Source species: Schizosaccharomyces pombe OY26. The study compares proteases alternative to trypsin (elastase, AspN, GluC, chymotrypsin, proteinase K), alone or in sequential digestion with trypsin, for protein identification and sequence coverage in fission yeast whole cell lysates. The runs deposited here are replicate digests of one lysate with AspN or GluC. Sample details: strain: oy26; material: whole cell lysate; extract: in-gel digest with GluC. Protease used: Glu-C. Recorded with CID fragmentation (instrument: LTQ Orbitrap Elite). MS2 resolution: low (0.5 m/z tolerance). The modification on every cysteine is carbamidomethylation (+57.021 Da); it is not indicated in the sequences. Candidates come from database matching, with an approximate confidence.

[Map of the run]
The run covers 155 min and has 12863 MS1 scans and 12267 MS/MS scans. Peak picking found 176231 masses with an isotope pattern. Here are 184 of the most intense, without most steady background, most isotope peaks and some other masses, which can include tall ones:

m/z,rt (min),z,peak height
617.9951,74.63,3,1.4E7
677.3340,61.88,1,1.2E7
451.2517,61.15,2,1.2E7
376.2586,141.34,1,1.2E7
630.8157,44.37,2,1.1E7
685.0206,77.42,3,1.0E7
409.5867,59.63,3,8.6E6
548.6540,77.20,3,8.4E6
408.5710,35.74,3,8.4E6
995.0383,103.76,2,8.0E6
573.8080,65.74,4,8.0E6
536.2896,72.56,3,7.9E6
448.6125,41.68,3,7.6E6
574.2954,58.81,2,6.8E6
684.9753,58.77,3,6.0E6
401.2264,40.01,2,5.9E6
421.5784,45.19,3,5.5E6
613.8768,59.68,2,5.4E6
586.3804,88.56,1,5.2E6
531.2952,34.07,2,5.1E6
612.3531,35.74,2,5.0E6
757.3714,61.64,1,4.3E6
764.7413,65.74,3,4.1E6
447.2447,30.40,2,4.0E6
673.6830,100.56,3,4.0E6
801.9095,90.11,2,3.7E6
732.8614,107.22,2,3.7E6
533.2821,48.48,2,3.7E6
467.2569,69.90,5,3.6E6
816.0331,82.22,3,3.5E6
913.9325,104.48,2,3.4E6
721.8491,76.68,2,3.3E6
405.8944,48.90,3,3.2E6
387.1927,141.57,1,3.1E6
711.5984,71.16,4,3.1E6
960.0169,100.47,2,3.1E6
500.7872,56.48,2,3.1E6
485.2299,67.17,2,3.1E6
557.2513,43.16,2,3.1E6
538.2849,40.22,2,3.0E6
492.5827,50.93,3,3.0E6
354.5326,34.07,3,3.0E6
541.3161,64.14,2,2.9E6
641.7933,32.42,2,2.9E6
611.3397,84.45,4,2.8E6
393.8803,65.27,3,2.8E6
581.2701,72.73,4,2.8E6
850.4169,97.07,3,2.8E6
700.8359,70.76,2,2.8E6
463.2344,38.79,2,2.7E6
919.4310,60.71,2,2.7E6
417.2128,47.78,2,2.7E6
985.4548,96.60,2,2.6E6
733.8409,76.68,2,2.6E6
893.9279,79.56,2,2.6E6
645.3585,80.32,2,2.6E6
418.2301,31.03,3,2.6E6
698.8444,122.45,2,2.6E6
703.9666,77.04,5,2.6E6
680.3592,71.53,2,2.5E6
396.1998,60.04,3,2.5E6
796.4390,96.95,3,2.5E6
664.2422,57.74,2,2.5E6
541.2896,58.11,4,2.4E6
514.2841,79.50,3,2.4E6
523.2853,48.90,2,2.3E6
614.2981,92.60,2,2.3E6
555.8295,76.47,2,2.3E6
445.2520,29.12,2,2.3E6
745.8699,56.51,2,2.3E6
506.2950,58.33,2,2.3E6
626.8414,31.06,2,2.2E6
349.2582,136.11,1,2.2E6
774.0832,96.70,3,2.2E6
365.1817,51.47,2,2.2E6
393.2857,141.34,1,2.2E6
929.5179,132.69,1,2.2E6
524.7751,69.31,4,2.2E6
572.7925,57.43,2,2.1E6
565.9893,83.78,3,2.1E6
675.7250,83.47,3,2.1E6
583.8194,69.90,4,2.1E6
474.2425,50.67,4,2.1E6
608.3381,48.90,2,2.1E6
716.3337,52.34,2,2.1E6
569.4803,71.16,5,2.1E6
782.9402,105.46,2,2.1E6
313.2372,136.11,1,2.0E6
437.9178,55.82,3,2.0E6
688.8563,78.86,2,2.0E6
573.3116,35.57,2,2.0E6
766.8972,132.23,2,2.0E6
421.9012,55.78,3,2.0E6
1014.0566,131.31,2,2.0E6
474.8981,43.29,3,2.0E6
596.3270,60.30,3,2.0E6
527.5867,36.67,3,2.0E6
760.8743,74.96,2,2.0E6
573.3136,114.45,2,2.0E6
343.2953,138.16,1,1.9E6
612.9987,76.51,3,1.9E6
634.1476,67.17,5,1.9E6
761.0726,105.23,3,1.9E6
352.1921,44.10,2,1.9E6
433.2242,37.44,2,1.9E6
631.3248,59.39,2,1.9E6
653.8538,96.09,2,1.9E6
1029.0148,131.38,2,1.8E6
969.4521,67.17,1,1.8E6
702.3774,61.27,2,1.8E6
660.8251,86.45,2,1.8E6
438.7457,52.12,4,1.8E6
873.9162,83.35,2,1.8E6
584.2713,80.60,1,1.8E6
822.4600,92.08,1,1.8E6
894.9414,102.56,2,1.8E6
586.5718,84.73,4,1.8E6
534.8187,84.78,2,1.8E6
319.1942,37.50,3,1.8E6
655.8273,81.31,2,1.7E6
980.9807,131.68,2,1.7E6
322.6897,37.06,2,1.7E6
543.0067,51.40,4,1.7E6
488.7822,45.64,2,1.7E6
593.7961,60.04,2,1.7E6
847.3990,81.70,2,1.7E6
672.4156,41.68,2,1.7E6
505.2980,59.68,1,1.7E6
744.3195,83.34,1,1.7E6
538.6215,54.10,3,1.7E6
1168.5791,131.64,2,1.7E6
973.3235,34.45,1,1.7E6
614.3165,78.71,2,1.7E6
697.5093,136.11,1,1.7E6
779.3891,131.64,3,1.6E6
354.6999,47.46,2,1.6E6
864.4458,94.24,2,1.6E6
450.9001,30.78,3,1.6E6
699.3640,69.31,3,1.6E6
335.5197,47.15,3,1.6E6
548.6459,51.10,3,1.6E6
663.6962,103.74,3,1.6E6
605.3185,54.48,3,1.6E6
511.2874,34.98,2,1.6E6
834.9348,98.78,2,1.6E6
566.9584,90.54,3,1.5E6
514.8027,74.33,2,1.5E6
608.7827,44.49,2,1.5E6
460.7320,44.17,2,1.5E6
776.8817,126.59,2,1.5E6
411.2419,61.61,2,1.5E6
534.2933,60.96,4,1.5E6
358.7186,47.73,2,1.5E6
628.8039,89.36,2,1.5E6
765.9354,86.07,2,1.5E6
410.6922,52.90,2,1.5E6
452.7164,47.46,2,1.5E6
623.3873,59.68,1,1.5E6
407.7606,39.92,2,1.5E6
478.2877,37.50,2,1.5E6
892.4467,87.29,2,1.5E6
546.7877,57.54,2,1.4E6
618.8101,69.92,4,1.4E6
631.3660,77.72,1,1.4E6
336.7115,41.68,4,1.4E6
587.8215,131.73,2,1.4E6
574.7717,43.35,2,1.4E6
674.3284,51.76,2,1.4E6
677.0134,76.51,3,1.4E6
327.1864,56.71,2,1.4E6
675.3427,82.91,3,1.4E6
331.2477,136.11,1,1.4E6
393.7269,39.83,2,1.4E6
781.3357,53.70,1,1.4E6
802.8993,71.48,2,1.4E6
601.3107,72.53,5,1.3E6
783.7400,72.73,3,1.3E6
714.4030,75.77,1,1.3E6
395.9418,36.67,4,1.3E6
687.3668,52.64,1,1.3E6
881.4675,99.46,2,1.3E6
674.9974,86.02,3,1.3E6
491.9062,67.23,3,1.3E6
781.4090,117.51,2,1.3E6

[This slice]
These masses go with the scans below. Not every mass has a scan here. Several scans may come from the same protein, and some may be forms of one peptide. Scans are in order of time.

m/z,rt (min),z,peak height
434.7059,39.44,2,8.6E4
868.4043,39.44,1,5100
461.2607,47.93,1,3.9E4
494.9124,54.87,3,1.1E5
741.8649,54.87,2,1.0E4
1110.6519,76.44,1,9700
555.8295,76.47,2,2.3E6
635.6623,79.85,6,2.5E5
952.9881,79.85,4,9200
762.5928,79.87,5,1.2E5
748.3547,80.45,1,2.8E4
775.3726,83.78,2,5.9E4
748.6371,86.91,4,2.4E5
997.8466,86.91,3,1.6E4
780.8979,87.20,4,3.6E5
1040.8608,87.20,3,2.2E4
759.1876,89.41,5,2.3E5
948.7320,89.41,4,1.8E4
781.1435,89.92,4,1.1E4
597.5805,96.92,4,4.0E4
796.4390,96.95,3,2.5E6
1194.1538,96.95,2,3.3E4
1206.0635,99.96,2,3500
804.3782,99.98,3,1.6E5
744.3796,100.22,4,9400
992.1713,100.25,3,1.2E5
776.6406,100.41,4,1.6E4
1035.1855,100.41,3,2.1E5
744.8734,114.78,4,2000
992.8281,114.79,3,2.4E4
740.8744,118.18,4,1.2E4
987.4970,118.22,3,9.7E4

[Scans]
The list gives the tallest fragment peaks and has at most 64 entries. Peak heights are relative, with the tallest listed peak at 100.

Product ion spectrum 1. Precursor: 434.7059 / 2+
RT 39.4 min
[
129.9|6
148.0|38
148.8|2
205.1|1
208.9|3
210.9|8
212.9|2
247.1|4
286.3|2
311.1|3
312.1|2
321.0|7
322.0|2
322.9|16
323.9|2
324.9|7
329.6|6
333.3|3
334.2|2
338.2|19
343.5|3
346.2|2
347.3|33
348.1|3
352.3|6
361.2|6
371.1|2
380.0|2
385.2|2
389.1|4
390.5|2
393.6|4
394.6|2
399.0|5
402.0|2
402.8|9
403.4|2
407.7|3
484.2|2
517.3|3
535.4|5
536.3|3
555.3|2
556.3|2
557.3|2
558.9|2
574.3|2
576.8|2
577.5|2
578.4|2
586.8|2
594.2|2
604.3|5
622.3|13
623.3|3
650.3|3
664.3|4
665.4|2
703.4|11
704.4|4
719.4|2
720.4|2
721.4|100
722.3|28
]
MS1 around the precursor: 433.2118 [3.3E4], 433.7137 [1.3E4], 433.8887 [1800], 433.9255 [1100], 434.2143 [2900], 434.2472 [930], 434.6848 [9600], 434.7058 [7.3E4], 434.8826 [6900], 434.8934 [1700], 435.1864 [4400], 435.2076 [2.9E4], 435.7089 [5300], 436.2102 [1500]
Best match: FGKSDSVE - 99%
From: NAD-dependent malic enzyme (mae2, P40375)
Labelled peaks: 148.0: y1 | 210.9: b4 2+ | 247.1: y2 | 333.3: b3 | 517.3: b5-H2O | 535.4: b5 | 604.3: b6-H2O | 622.3: b6 | 623.3: b6 13C | 664.3: y6 | 665.4: y6 13C | 703.4: b7-H2O or y7-H2O | 721.4: y7 | 722.3: y7 13C

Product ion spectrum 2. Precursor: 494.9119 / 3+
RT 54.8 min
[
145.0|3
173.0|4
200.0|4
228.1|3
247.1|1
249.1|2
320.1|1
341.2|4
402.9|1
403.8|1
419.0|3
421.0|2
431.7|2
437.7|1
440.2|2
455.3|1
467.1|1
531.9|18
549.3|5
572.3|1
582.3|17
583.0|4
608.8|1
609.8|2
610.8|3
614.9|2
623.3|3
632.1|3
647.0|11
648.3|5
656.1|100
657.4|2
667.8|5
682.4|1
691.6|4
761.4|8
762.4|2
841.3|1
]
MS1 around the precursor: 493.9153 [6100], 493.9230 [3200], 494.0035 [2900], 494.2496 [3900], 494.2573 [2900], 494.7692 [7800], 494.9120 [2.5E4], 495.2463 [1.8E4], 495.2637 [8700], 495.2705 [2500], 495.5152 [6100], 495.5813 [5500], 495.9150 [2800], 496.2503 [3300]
Best match: TAFTPEERQKFE - 99%
From: NAD-dependent malic enzyme (mae2, P40375)
Labelled peaks: 145.0: a2 | 173.0: b2 | 419.0: y6 2+ | 421.0: b4 | 531.9: y8 2+ | 582.3: y9 2+ | 647.0: y10-H2O 2+ | 656.1: y10 2+ | 691.6: y11 2+

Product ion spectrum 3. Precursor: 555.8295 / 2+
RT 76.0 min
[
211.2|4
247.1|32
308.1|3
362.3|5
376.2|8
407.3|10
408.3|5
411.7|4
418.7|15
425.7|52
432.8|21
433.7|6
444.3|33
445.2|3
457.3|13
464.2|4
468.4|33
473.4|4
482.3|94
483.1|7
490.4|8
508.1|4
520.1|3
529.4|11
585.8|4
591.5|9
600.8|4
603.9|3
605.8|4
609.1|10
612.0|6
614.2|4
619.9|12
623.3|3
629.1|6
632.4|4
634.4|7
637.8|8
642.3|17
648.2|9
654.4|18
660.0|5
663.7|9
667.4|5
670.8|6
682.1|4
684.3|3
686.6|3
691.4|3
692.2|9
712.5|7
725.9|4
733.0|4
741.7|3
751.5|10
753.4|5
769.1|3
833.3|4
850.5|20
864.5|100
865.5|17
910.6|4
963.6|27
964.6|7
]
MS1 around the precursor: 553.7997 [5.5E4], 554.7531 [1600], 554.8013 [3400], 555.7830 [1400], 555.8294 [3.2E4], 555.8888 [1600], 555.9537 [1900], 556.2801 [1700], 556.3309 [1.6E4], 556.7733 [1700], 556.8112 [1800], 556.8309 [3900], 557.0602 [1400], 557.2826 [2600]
Best match: ISSRLPPIVE - 98%
From: NAD-dependent malic enzyme (mae2, P40375)
Labelled peaks: 247.1: y2 | 432.8: b8 2+ | 444.3: b4 | 445.2: b4 13C | 457.3: y4 | 482.3: b9 2+ | 490.4: y9-H2O 2+ | 654.4: b6 | 667.4: y6 | 751.5: b7 | 864.5: b8 | 865.5: b8 13C | 910.6: y8 | 963.6: b9 | 964.6: b9 13C

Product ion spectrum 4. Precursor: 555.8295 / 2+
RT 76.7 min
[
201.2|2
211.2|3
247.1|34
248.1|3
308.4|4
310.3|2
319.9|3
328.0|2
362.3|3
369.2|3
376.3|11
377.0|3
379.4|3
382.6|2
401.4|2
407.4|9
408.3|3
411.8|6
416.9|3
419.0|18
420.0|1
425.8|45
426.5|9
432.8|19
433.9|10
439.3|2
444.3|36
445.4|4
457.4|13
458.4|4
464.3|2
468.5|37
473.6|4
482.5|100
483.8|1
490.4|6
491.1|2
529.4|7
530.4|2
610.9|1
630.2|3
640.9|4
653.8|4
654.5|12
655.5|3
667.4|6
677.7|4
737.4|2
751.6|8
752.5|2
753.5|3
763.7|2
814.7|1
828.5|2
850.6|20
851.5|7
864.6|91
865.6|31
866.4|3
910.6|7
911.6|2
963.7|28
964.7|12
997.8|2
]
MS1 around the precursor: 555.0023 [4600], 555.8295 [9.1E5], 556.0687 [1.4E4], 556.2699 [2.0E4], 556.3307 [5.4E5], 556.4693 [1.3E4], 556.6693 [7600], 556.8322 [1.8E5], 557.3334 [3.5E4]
Same precursor as scan 3. The peaks in common include scan 3's b8, b8 2+, b9, b9 2+, y2, y4, y6 and y8.
Best match: ISSRLPPIVE - 98%
From: NAD-dependent malic enzyme (mae2, P40375)
Labelled peaks: 201.2: b2 | 247.1: y2 | 376.3: b7 2+ | 432.8: b8 2+ | 439.3: y4-H2O | 444.3: b4 | 445.4: b4 13C | 457.4: y4 | 458.4: y4 13C | 482.5: b9 2+ | 529.4: a5 | 654.5: b6 | 655.5: b6 13C | 667.4: y6 | 751.6: b7 | 752.5: b7 13C | 864.6: b8 | 865.6: b8 13C | 910.6: y8 | 911.6: y8 13C | 963.7: b9 | 964.7: b9 13C

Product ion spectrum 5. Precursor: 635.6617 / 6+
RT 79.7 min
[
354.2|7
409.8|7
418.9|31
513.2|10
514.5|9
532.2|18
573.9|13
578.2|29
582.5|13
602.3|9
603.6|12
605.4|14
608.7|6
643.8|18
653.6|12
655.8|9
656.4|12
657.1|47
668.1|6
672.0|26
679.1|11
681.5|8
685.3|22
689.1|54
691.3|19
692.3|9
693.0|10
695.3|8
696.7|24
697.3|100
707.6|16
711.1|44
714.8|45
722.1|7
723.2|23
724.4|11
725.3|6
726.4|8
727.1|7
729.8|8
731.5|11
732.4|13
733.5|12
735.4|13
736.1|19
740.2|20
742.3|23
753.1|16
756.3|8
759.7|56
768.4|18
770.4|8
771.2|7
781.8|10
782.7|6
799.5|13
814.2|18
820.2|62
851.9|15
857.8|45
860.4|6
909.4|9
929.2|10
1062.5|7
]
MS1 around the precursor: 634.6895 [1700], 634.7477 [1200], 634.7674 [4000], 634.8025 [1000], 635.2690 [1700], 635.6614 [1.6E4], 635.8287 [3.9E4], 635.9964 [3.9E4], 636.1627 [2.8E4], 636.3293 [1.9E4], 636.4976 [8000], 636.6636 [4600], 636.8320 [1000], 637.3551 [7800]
Best match: QIECPLKGVTLLNSPRYNKDTAFTPEERQKFE - 99%
From: NAD-dependent malic enzyme (mae2, P40375)
Labelled peaks: 418.9: y6 2+ | 513.2: b4-H2O or b9 2+ | 582.5: y9 2+ | 799.5: y13 2+ | 820.2: y20 3+ | 857.8: y21 3+ | 909.4: b8-NH3 | 1062.5: y8

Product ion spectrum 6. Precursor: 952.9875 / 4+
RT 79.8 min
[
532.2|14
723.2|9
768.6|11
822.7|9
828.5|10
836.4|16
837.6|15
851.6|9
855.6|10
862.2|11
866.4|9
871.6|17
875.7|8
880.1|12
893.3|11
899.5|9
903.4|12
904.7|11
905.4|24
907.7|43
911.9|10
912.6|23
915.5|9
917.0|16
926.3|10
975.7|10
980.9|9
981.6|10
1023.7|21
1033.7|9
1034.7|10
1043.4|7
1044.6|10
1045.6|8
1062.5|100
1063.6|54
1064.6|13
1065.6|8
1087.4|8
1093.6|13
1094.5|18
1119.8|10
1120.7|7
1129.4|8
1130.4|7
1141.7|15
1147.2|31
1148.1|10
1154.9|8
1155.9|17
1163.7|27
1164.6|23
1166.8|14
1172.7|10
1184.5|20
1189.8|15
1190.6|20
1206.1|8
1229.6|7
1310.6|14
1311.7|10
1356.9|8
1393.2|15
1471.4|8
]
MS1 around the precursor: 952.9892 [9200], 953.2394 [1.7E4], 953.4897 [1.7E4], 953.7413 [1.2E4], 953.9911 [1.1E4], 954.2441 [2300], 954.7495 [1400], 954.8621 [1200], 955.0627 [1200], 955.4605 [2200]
Best match: QIECPLKGVTLLNSPRYNKDTAFTPEERQKFE - 90%
From: NAD-dependent malic enzyme (mae2, P40375)
Labelled peaks: 836.4: y6 | 926.3: b8 | 1033.7: b18-H2O 2+ | 1044.6: y8-H2O | 1045.6: y8-H2O 13C | 1062.5: y8 | 1063.6: y8 13C | 1147.2: y29 3+ | 1163.7: y9 | 1164.6: y9 13C | 1310.6: y10 | 1311.7: y10 13C | 1393.2: y23 2+

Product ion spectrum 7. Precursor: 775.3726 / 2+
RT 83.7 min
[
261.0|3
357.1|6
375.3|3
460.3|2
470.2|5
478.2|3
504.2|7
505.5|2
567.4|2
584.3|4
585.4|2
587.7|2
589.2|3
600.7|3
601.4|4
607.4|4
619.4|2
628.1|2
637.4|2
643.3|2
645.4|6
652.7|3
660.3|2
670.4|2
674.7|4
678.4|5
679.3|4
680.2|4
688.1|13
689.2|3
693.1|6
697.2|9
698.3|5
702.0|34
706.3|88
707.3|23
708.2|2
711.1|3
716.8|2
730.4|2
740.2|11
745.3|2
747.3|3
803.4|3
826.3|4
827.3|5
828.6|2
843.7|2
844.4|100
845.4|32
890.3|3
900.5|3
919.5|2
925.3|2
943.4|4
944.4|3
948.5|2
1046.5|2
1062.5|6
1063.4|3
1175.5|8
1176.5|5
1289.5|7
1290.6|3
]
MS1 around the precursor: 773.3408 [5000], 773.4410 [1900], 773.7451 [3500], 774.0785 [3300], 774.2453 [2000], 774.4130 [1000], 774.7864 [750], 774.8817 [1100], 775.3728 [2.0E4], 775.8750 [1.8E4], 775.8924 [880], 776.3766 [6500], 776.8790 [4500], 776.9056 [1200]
Best match: SDFKEVPSGDINLE - 99%
From: NAD-dependent malic enzyme (mae2, P40375)
Labelled peaks: 261.0: y2 | 357.1: y3-H2O | 470.2: y4-H2O | 478.2: b4 | 589.2: b5-H2O | 660.3: y6 | 678.4: a6 | 702.0: b13 2+ | 706.3: b6 | 707.3: b6 13C | 747.3: y7 | 803.4: b7 | 826.3: y8-H2O | 827.3: y8-NH3 | 844.4: y8 | 845.4: y8 13C | 890.3: b8 | 943.4: y9 | 1062.5: b10 | 1063.4: b10 13C | 1175.5: b11 | 1176.5: b11 13C | 1289.5: b12 | 1290.6: b12 13C

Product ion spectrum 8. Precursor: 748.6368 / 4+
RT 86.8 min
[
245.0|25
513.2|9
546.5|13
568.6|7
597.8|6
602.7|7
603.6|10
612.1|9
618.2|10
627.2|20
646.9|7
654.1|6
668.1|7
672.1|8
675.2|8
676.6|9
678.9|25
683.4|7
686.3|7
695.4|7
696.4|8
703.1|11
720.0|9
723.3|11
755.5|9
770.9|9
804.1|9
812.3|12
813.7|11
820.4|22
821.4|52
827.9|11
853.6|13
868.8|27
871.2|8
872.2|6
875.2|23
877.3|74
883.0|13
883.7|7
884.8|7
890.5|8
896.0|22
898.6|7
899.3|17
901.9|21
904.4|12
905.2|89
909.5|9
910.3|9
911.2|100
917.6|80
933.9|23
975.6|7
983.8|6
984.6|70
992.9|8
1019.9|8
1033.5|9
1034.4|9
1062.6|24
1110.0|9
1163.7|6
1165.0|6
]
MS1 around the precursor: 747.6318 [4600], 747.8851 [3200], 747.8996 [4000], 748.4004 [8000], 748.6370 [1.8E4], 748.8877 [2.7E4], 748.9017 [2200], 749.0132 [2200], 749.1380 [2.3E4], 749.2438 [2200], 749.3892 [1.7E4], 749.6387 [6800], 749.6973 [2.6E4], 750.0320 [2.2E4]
Best match: QIECPLKGVTLLNSPRYNKDTAFTPE - 99%
From: NAD-dependent malic enzyme (mae2, P40375)
Labelled peaks: 245.0: y2 | 513.2: b4-H2O or b9 2+ | 720.0: y12 2+ | 723.3: b6-H2O | 820.4: y14 2+ | 821.4: y22 3+ | 877.3: y15 2+ | 883.0: b23 3+ | 890.5: y8-H2O | 904.4: b16 2+ | 909.5: b8-NH3 | 917.6: y24 3+ | 933.9: y16 2+ | 1033.5: y18 2+ or b18-H2O 2+

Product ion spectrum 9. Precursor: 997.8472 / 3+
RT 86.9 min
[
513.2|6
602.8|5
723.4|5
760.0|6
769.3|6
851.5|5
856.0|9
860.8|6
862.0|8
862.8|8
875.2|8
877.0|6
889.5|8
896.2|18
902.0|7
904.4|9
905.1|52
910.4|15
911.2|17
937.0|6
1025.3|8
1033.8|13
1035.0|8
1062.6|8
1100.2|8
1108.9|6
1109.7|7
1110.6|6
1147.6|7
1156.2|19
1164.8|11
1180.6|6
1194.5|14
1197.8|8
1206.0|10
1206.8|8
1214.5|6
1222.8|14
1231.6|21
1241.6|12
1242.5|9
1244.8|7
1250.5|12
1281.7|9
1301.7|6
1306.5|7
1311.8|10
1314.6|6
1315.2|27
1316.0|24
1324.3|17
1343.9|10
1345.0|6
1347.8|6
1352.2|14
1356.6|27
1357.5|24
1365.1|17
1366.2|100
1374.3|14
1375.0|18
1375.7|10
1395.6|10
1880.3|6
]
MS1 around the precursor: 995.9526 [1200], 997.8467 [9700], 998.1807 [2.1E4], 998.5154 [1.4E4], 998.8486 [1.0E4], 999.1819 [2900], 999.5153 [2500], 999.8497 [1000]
Best match: QIECPLKGVTLLNSPRYNKDTAFTPE - 90%
From: NAD-dependent malic enzyme (mae2, P40375)
Labelled peaks: 723.4: b6-H2O | 851.5: b7-H2O | 877.0: y15 2+ | 904.4: b16 2+ | 1033.8: y18 2+ or b18-H2O 2+ | 1109.7: b10-NH3 | 1214.5: b21 2+ | 1231.6: y22 2+ | 1241.6: b22-H2O 2+ or b22-NH3 2+ | 1250.5: b22 2+ | 1365.1: b24-H2O 2+ | 1374.3: b24 2+ | 1375.7: y24 2+

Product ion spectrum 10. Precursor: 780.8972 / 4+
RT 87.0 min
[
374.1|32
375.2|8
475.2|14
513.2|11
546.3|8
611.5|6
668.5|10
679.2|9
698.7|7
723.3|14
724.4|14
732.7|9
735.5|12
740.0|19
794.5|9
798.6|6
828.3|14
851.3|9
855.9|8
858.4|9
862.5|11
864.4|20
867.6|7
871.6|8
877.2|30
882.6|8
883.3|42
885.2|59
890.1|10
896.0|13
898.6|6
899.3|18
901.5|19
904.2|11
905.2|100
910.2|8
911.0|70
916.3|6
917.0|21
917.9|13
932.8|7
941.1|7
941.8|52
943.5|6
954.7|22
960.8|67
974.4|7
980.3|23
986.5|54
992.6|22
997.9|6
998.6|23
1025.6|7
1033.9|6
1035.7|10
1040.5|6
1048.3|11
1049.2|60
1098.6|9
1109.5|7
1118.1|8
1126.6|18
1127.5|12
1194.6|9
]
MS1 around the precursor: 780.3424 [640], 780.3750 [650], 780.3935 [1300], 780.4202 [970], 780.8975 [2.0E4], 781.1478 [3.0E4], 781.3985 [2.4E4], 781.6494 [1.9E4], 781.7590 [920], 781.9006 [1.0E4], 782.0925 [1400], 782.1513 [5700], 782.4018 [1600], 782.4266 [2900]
Relative to scan 8, the neutral mass is about 129.04 Da heavier. The peaks in common include scan 8's b16 2+ and b23 3+. Shifted by that mass, divided by the ion's charge: scan 8's y2 to 374.1 (y3 here), y14 2+ to 885.2 (y15 2+ here), y15 2+ to 941.8 (y16 2+ here), y22 3+ to 864.4 (y23 3+ here), y24 3+ to 960.8 (y25 3+ here).
Best match: QIECPLKGVTLLNSPRYNKDTAFTPEE - 99%
From: NAD-dependent malic enzyme (mae2, P40375)
Labelled peaks: 374.1: y3 | 375.2: y3 13C | 475.2: y4 | 513.2: b4-H2O or b9 2+ | 723.3: b6-H2O | 724.4: b6-NH3 | 794.5: y7 | 864.4: y23 3+ | 883.3: b23 3+ | 885.2: y15 2+ | 904.2: b16 2+ | 941.8: y16 2+ | 960.8: y25 3+ | 997.9: y17 2+ | 1025.6: b9 | 1109.5: b10-NH3 | 1126.6: b10 or y20 2+

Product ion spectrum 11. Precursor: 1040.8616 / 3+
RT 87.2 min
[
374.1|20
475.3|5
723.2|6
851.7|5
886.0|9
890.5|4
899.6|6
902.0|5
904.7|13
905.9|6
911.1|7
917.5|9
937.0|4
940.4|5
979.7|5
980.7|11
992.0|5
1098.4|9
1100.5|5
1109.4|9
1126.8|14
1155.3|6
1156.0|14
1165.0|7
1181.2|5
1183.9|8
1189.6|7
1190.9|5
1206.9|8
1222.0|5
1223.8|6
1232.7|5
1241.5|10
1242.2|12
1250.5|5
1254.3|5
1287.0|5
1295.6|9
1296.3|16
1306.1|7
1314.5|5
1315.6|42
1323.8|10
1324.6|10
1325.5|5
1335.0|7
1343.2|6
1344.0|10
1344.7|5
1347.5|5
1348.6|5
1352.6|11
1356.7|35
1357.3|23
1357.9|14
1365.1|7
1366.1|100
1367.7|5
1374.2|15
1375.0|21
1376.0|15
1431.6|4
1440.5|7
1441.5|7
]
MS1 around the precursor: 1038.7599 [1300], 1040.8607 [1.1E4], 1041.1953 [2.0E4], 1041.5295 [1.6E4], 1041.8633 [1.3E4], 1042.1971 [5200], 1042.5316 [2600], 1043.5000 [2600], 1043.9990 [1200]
Compared with scan 6, the neutral mass is about 688.36 Da lighter. Moved by the same mass, divided by the ion's charge: that scan's y8 to 374.1 (y3 here), y9 to 475.3 (y4 here), y29 3+ to 917.5 (y24 3+ here).
Best match: QIECPLKGVTLLNSPRYNKDTAFTPEE - 90%
From: NAD-dependent malic enzyme (mae2, P40375)
Labelled peaks: 374.1: y3 | 475.3: y4 | 917.5: y24 3+ | 1126.8: y20 2+ or b10 | 1241.5: b22-H2O 2+ or b22-NH3 2+ | 1295.6: y23 2+ | 1314.5: y11 | 1323.8: b23 2+ | 1324.6: a12 | 1352.6: b12 | 1374.2: b24 2+

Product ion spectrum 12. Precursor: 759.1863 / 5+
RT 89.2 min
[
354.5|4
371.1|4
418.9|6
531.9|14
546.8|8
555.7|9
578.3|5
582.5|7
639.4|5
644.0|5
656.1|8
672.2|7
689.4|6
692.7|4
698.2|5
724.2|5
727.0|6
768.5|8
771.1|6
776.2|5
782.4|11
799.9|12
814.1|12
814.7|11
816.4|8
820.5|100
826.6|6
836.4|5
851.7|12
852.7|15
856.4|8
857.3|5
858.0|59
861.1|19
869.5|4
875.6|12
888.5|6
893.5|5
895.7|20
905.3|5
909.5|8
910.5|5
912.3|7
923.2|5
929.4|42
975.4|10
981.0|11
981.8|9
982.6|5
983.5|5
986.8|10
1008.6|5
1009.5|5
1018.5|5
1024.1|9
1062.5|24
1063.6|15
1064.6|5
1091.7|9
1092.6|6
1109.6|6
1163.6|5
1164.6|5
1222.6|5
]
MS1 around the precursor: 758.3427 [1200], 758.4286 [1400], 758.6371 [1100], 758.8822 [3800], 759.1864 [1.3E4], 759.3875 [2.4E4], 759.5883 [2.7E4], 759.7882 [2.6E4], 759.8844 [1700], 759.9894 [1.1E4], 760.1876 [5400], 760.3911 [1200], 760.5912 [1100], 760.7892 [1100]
Compared with scan 6, this peptide measures about 17.03 Da lighter. Recurring here: that scan's y6, y8 and y9. Moved by the same mass: scan 6's b8 to 909.5.
Best match: [-17.0265]-QIECPLKGVTLLNSPRYNKDTAFTPEERQKFE - 90%
From: NAD-dependent malic enzyme (mae2, P40375)
Labelled peaks: 531.9: y8 2+ | 555.7: b10 2+ | 689.4: y5-H2O | 724.2: b6 | 836.4: y6 | 852.7: b7 | 895.7: b16 2+ | 909.5: b8 | 910.5: b8 13C | 981.0: y25 3+ | 1008.6: b9 | 1062.5: y8 | 1063.6: y8 13C | 1091.7: b10-H2O | 1109.6: b10 | 1163.6: y9 | 1222.6: b11

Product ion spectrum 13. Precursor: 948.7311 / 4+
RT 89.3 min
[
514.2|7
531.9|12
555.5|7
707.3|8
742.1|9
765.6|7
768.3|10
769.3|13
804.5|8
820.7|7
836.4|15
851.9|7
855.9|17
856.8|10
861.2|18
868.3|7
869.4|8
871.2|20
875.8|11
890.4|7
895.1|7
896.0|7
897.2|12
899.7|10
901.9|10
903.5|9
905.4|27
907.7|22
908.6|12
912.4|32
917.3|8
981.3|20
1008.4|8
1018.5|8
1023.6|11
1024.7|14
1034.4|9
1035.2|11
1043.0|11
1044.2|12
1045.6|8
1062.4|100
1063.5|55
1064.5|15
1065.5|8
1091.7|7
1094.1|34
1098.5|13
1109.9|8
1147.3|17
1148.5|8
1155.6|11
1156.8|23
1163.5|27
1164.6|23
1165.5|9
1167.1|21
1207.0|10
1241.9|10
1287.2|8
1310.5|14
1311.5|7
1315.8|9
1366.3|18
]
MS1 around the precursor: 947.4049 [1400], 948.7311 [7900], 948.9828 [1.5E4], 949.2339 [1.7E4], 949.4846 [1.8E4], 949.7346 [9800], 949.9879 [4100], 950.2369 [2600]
The same neutral mass as scan 12, at another charge and at about the same time. Shared peaks include that scan's b9, b10 2+, y6, y8, y8 2+ and y9.
Best match: [-17.0265]-QIECPLKGVTLLNSPRYNKDTAFTPEERQKFE - 99%
From: NAD-dependent malic enzyme (mae2, P40375)
Labelled peaks: 514.2: b4 | 531.9: y8 2+ | 555.5: b10 2+ | 742.1: y12 2+ | 804.5: b21 3+ | 836.4: y6 | 1008.4: b9 | 1034.4: b18 2+ | 1062.4: y8 | 1063.5: y8 13C | 1098.5: b19 2+ | 1155.6: b20 2+ | 1163.5: y9 | 1164.6: y9 13C | 1241.9: b22 2+ | 1310.5: y10 | 1311.5: y10 13C

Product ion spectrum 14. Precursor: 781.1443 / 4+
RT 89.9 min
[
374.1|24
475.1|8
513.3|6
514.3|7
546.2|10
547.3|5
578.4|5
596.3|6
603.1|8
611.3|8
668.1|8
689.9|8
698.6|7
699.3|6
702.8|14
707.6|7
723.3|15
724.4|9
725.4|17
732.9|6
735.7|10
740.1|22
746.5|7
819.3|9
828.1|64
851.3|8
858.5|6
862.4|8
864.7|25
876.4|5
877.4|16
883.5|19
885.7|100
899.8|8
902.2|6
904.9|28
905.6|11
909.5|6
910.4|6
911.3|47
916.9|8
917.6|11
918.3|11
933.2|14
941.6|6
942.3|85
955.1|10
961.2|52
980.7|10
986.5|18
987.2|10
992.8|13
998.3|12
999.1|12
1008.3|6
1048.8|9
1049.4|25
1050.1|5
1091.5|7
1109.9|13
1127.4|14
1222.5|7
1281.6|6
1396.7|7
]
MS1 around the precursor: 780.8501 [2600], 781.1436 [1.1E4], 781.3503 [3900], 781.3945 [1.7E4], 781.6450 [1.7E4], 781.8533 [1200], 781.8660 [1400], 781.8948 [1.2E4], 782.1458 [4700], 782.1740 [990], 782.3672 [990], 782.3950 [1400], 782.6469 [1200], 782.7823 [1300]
Relative to scan 10, the neutral mass is about 0.99 Da heavier. Shared peaks include that scan's b23 3+, y3, y4, y16 2+, y17 2+, y23 3+ and y25 3+.
Best match: QIECPLKGVTLLN[+0.9840]SPRYNKDTAFTPEE - 65% or QIECPLKGVTLLNSPRYN[+0.9840]KDTAFTPEE - 20%
Same sequence; the site is what is uncertain.
From: NAD-dependent malic enzyme (mae2, P40375)
Labelled peaks under the best match: 374.1: y3 | 475.1: y4 | 514.3: b4-NH3 | 611.3: b5-NH3 or b11-H2O 2+ | 723.3: b6-H2O | 724.4: b6-H2O 13C | 725.4: b13-H2O 2+ | 828.1: y14 2+ | 851.3: b7-H2O | 864.7: y23 3+ | 876.4: y15-H2O 2+ | 883.5: b23 3+ | 885.7: y15 2+ | 904.9: b16 2+ | 916.9: b24 3+ | 942.3: y16 2+ | 961.2: y25 3+ | 986.5: b17 2+ or b26-H2O 3+ | 998.3: y17 2+ | 1049.4: y18 2+ | 1127.4: y20 2+

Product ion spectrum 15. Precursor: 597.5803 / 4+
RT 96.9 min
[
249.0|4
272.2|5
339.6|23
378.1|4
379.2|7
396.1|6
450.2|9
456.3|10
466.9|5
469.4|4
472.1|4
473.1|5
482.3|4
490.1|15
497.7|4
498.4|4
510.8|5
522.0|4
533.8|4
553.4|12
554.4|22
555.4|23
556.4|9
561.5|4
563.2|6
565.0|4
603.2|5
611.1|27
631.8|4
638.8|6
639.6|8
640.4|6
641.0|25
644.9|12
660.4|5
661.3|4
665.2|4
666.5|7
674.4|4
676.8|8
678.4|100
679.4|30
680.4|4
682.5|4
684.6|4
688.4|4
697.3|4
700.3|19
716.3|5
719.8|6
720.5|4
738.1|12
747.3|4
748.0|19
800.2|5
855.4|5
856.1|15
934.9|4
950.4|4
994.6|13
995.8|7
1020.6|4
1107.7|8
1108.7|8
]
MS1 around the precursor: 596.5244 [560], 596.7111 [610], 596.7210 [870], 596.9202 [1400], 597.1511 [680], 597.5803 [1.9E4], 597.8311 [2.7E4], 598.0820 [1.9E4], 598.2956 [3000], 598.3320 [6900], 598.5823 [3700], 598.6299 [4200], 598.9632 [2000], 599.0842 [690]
Best match: SAIALVKPTILLGCSGQPGKFTE - 99%
From: NAD-dependent malic enzyme (mae2, P40375)
Labelled peaks: 249.0: y2 | 272.2: b3 | 339.6: y6 2+ | 396.1: y3 | 456.3: b5 | 554.4: b11 2+ | 555.4: b6 | 556.4: b6 13C | 611.1: b12 2+ | 639.6: b13 2+ | 641.0: y12 2+ | 644.9: y18 3+ | 660.4: y6-H2O | 666.5: b7-NH3 | 678.4: y6 | 679.4: y6 13C | 950.4: y9 | 994.6: b10 | 995.8: b10 13C | 1107.7: b11

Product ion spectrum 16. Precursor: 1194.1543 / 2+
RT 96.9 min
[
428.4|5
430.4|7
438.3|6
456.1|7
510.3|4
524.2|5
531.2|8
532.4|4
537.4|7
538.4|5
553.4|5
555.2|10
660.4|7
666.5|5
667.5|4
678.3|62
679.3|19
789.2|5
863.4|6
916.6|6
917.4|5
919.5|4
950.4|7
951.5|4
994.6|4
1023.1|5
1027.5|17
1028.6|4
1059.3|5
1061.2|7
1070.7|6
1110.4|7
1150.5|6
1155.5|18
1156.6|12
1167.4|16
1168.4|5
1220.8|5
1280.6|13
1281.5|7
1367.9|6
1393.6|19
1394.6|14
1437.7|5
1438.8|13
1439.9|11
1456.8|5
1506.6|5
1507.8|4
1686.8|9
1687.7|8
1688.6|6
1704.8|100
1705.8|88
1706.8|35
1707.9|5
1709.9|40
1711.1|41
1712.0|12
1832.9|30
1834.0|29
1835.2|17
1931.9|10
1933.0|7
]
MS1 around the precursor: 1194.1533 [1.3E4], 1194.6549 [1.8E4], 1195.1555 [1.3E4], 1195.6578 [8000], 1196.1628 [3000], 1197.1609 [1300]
The same neutral mass as scan 15, at another charge and at about the same time. The peaks in common include scan 15's b5, b6, b10, y6 and y9.
Best match: SAIALVKPTILLGCSGQPGKFTE - 99%
From: NAD-dependent malic enzyme (mae2, P40375)
Labelled peaks: 438.3: b5-H2O | 456.1: b5 | 524.2: y4 | 555.2: b6 | 666.5: b7-NH3 | 678.3: y6 | 679.3: y6 13C | 789.2: y7-NH3 | 950.4: y9 | 951.5: y9 13C | 994.6: b10 | 1023.1: y19 2+ | 1110.4: y10 | 1167.4: y11 | 1168.4: y11 13C | 1220.8: b12 | 1280.6: y12 | 1281.5: y12 13C | 1393.6: y13 | 1394.6: y13 13C | 1437.7: b14 | 1506.6: y14 | 1686.8: y16-H2O | 1704.8: y16 | 1705.8: y16 13C | 1709.9: b17 | 1711.1: b17 13C | 1832.9: y17 | 1834.0: y17 13C | 1931.9: y18 | 1933.0: y18 13C

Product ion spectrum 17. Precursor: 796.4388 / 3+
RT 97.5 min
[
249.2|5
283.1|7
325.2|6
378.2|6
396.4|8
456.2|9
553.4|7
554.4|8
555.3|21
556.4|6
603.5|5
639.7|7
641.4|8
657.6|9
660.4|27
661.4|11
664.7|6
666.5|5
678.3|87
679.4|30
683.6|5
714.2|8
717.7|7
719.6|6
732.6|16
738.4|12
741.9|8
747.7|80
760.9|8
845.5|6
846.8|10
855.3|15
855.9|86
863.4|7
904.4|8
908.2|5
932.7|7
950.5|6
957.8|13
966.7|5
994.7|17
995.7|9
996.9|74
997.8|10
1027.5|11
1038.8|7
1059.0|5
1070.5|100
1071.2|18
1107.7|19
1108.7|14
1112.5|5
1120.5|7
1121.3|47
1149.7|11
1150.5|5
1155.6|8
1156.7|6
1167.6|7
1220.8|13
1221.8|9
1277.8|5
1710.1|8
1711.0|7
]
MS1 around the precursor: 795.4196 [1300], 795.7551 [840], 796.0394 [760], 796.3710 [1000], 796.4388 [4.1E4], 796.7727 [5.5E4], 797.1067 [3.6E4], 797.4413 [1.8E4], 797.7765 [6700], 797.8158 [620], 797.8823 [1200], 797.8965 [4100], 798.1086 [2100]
Same neutral mass as scan 16, at another charge. Shared peaks include scan 16's b5, b6, b10, b12, b17, y6, y9 and y11.
Best match: SAIALVKPTILLGCSGQPGKFTE - 99%
From: NAD-dependent malic enzyme (mae2, P40375)
Labelled peaks: 249.2: y2 | 325.2: b4-H2O | 378.2: y3-H2O | 396.4: y3 | 456.2: b5 | 554.4: b11 2+ | 555.3: b6 | 556.4: b6 13C | 660.4: y6-H2O | 661.4: y6-H2O 13C | 666.5: b7-NH3 | 678.3: y6 | 679.4: y6 13C | 683.6: b7 | 719.6: b14 2+ | 747.7: b22 3+ | 846.8: b17-H2O 2+ | 855.9: b17 2+ | 863.4: y8 | 932.7: b19 2+ | 950.5: y9 | 957.8: y18-H2O 2+ | 994.7: b10 | 995.7: b10 13C | 996.9: b20 2+ | 1059.0: y20 2+ | 1070.5: b21 2+ | 1107.7: b11 | 1108.7: b11 13C | 1120.5: b22 2+ | 1167.6: y11 | 1220.8: b12 | 1221.8: b12 13C | 1277.8: b13 | 1710.1: b17 | 1711.0: b17 13C

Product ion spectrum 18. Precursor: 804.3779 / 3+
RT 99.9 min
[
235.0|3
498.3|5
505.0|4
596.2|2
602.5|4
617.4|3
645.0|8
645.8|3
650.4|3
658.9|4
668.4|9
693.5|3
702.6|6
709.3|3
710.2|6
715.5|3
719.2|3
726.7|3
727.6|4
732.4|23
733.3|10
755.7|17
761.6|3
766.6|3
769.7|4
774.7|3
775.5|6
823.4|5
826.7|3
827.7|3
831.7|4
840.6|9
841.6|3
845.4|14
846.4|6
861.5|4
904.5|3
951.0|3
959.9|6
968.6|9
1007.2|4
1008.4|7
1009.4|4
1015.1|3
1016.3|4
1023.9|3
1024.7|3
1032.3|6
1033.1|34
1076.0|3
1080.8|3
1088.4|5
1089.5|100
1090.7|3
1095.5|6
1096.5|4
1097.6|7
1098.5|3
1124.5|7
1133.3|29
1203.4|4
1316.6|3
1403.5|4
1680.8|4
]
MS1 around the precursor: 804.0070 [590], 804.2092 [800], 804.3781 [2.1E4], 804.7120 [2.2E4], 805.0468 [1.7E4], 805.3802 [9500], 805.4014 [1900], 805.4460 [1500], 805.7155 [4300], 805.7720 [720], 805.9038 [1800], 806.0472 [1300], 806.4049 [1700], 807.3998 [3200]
Best match: GCYLDIDHNDLSYIKQQLSE - 99%
From: NAD-dependent malic enzyme (mae2, P40375)
Labelled peaks: 235.0: y2 | 658.9: b11 2+ | 732.4: y6 | 733.3: y6 13C | 755.7: b19 3+ | 840.6: b14 2+ | 845.4: y7 or y14 2+ | 904.5: b15 2+ | 968.6: b16 2+ | 1008.4: y8 | 1009.4: y8 13C | 1088.4: b9 | 1089.5: b18 2+ | 1095.5: y9 | 1096.5: y9 13C | 1097.6: y18 2+ | 1203.4: b10 | 1316.6: b11 | 1403.5: b12

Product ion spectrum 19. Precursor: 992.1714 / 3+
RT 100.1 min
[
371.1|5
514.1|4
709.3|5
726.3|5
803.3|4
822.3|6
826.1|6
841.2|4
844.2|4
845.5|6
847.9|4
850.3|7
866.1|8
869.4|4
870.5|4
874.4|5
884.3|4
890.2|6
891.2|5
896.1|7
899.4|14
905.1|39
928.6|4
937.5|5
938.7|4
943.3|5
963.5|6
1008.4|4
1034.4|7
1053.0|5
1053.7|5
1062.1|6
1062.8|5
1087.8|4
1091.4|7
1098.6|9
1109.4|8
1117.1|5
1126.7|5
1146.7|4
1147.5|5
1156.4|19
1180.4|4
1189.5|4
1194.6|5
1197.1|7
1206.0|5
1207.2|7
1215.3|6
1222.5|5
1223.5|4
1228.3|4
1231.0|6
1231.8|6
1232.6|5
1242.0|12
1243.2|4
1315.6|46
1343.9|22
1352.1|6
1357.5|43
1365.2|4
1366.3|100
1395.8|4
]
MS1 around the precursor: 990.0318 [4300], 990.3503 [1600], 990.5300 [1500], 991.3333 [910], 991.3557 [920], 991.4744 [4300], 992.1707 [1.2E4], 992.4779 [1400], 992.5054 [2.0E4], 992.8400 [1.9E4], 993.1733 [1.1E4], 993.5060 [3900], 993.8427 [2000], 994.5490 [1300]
Relative to scan 13, this peptide measures about 817.40 Da lighter. Recurring here: scan 13's b4, b9 and b22 2+.
Best match: [-17.0265]-QIECPLKGVTLLNSPRYNKDTAFTPE - 90%
From: NAD-dependent malic enzyme (mae2, P40375)
Labelled peaks: 514.1: b4 | 1008.4: b9 | 1062.1: y19 2+ | 1242.0: b22 2+ | 1315.6: b23 2+

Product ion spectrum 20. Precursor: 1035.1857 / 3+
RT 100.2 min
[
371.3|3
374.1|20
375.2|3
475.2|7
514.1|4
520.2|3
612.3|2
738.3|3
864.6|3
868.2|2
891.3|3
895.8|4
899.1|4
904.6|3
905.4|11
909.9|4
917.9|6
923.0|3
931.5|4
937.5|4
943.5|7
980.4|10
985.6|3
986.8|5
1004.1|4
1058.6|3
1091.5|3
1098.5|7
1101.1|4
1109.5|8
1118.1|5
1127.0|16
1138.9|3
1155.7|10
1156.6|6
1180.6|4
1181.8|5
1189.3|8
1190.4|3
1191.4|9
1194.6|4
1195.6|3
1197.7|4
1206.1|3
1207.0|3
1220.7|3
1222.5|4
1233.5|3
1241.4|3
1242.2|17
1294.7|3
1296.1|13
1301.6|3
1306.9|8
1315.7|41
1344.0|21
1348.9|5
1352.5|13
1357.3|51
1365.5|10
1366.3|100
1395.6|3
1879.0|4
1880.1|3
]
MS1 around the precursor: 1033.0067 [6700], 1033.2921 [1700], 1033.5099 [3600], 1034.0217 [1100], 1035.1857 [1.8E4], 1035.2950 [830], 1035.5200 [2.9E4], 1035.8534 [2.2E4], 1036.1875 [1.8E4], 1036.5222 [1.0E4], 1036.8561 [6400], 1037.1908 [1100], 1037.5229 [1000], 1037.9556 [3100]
Compared with scan 11, this peptide measures about 17.03 Da lighter. Shared peaks include that scan's y3, y4 and y23 2+. Moved by the same mass, divided by the ion's charge: scan 11's b24 2+ to 1365.5.
Best match: [-17.0265]-QIECPLKGVTLLNSPRYNKDTAFTPEE - 99%
From: NAD-dependent malic enzyme (mae2, P40375)
Labelled peaks: 374.1: y3 | 375.2: y3 13C | 475.2: y4 | 514.1: b4 | 980.4: a9 or b26-H2O 3+ | 1091.5: b10-H2O | 1109.5: b10 | 1127.0: y20 2+ | 1155.7: b20 2+ | 1194.6: a11 | 1206.1: b21 2+ | 1222.5: b11 | 1296.1: y23 2+ | 1365.5: b24 2+

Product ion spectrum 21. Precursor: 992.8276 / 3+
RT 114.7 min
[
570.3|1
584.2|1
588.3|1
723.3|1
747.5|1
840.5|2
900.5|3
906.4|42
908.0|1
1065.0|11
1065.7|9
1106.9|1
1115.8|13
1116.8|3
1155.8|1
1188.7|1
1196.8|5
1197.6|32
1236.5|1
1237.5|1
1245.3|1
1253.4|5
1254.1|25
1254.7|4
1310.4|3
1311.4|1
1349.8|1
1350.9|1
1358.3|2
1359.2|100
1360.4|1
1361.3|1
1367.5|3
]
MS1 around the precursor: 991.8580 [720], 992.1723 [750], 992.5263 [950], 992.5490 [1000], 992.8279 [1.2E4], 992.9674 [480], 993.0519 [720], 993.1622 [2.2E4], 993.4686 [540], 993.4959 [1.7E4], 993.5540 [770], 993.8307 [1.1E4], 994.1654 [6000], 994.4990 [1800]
Best match: M[+15.9949]IPIIYTPTEGDAIKQFSDIYRYPE - 90%
From: NAD-dependent malic enzyme (mae2, P40375)
Labelled peaks: 906.4: y23 3+ | 1065.0: y18 2+ | 1115.8: y19 2+ | 1197.6: y20 2+ | 1254.1: y21 2+ | 1310.4: y22 2+

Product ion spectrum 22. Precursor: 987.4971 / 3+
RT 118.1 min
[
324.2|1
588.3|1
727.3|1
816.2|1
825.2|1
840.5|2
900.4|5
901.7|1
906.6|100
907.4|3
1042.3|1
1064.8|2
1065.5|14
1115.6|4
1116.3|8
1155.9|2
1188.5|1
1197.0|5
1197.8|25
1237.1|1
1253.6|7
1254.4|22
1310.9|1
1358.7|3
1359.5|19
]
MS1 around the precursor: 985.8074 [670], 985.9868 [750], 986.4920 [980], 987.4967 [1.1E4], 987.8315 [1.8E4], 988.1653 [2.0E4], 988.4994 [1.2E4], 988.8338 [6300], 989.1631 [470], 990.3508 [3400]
Best match: MIPIIYTPTEGDAIKQFSDIYRYPE - 90%
From: NAD-dependent malic enzyme (mae2, P40375)
Labelled peaks: 727.3: y5 | 906.6: y23 3+ or b23 3+ | 1115.6: y19 2+ | 1197.0: y20 2+ | 1253.6: y21 2+

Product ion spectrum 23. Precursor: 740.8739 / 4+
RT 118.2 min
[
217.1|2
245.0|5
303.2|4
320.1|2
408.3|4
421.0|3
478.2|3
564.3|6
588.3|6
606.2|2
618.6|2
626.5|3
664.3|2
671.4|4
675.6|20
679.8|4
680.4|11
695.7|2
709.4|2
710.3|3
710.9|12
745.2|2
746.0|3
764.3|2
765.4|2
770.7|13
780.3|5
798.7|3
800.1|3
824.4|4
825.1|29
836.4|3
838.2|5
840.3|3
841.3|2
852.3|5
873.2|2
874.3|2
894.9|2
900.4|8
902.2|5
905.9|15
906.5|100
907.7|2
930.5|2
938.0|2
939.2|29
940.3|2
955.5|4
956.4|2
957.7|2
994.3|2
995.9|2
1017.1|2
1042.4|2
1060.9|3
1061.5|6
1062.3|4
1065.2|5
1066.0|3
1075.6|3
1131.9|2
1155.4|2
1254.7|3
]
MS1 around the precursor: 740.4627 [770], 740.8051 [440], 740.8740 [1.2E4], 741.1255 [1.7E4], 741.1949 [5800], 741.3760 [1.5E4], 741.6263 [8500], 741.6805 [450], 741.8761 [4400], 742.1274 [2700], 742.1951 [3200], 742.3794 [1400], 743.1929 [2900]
Best match: MIPIIYTPTEGDAIKQFSDIYRYPE - 99%
From: NAD-dependent malic enzyme (mae2, P40375)
Labelled peaks: 408.3: y3 | 478.2: y7 2+ | 564.3: y4 | 840.3: y6 | 841.3: y6 13C | 873.2: y14 2+ | 906.5: y23 3+ or b23 3+ | 955.5: y7 | 956.4: y7 13C | 1042.4: y8 | 1060.9: b19 2+ | 1065.2: y18 2+

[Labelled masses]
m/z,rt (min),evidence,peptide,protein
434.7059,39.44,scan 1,FGKSDSVE,mae2
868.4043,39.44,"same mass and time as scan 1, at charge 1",FGKSDSVE,mae2
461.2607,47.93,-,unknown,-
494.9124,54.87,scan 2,TAFTPEERQKFE,mae2
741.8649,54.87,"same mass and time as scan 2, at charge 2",TAFTPEERQKFE,mae2
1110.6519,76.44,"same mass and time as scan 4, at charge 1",ISSRLPPIVE,mae2
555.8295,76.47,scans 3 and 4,ISSRLPPIVE,mae2
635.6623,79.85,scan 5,QIECPLKGVTLLNSPRYNKDTAFTPEERQKFE,mae2
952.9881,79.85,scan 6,QIECPLKGVTLLNSPRYNKDTAFTPEERQKFE,mae2
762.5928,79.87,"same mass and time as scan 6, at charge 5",QIECPLKGVTLLNSPRYNKDTAFTPEERQKFE,mae2
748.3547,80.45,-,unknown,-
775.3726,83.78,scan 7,SDFKEVPSGDINLE,mae2
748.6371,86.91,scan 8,QIECPLKGVTLLNSPRYNKDTAFTPE,mae2
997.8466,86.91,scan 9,QIECPLKGVTLLNSPRYNKDTAFTPE,mae2
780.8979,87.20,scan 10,QIECPLKGVTLLNSPRYNKDTAFTPEE,mae2
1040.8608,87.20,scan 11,QIECPLKGVTLLNSPRYNKDTAFTPEE,mae2
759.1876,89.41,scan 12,[-17.0265]-QIECPLKGVTLLNSPRYNKDTAFTPEERQKFE,mae2
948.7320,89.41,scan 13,[-17.0265]-QIECPLKGVTLLNSPRYNKDTAFTPEERQKFE,mae2
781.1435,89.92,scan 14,QIECPLKGVTLLN[+0.9840]SPRYNKDTAFTPEE (site uncertain),mae2
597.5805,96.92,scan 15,SAIALVKPTILLGCSGQPGKFTE,mae2
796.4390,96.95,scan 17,SAIALVKPTILLGCSGQPGKFTE,mae2
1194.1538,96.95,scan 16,SAIALVKPTILLGCSGQPGKFTE,mae2
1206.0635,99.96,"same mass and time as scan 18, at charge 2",GCYLDIDHNDLSYIKQQLSE,mae2
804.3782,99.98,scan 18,GCYLDIDHNDLSYIKQQLSE,mae2
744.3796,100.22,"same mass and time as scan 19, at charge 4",[-17.0265]-QIECPLKGVTLLNSPRYNKDTAFTPE,mae2
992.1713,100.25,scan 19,[-17.0265]-QIECPLKGVTLLNSPRYNKDTAFTPE,mae2
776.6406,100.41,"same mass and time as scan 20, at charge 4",[-17.0265]-QIECPLKGVTLLNSPRYNKDTAFTPEE,mae2
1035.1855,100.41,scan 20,[-17.0265]-QIECPLKGVTLLNSPRYNKDTAFTPEE,mae2
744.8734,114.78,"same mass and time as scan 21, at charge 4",M[+15.9949]IPIIYTPTEGDAIKQFSDIYRYPE,mae2
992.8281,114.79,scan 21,M[+15.9949]IPIIYTPTEGDAIKQFSDIYRYPE,mae2
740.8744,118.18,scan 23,MIPIIYTPTEGDAIKQFSDIYRYPE,mae2
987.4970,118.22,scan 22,MIPIIYTPTEGDAIKQFSDIYRYPE,mae2

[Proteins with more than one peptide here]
- Scans 1, 2, 3, 4, 5, 6, 7, 8, 9, 10, 11, 12, 13, 14, 15, 16, 17, 18, 19, 20, 21, 22 and 23: 10 peptides of NAD-dependent malic enzyme (mae2, P40375). These scans cover residues 8-49, 98-150 and 363-399 of its 565 residues.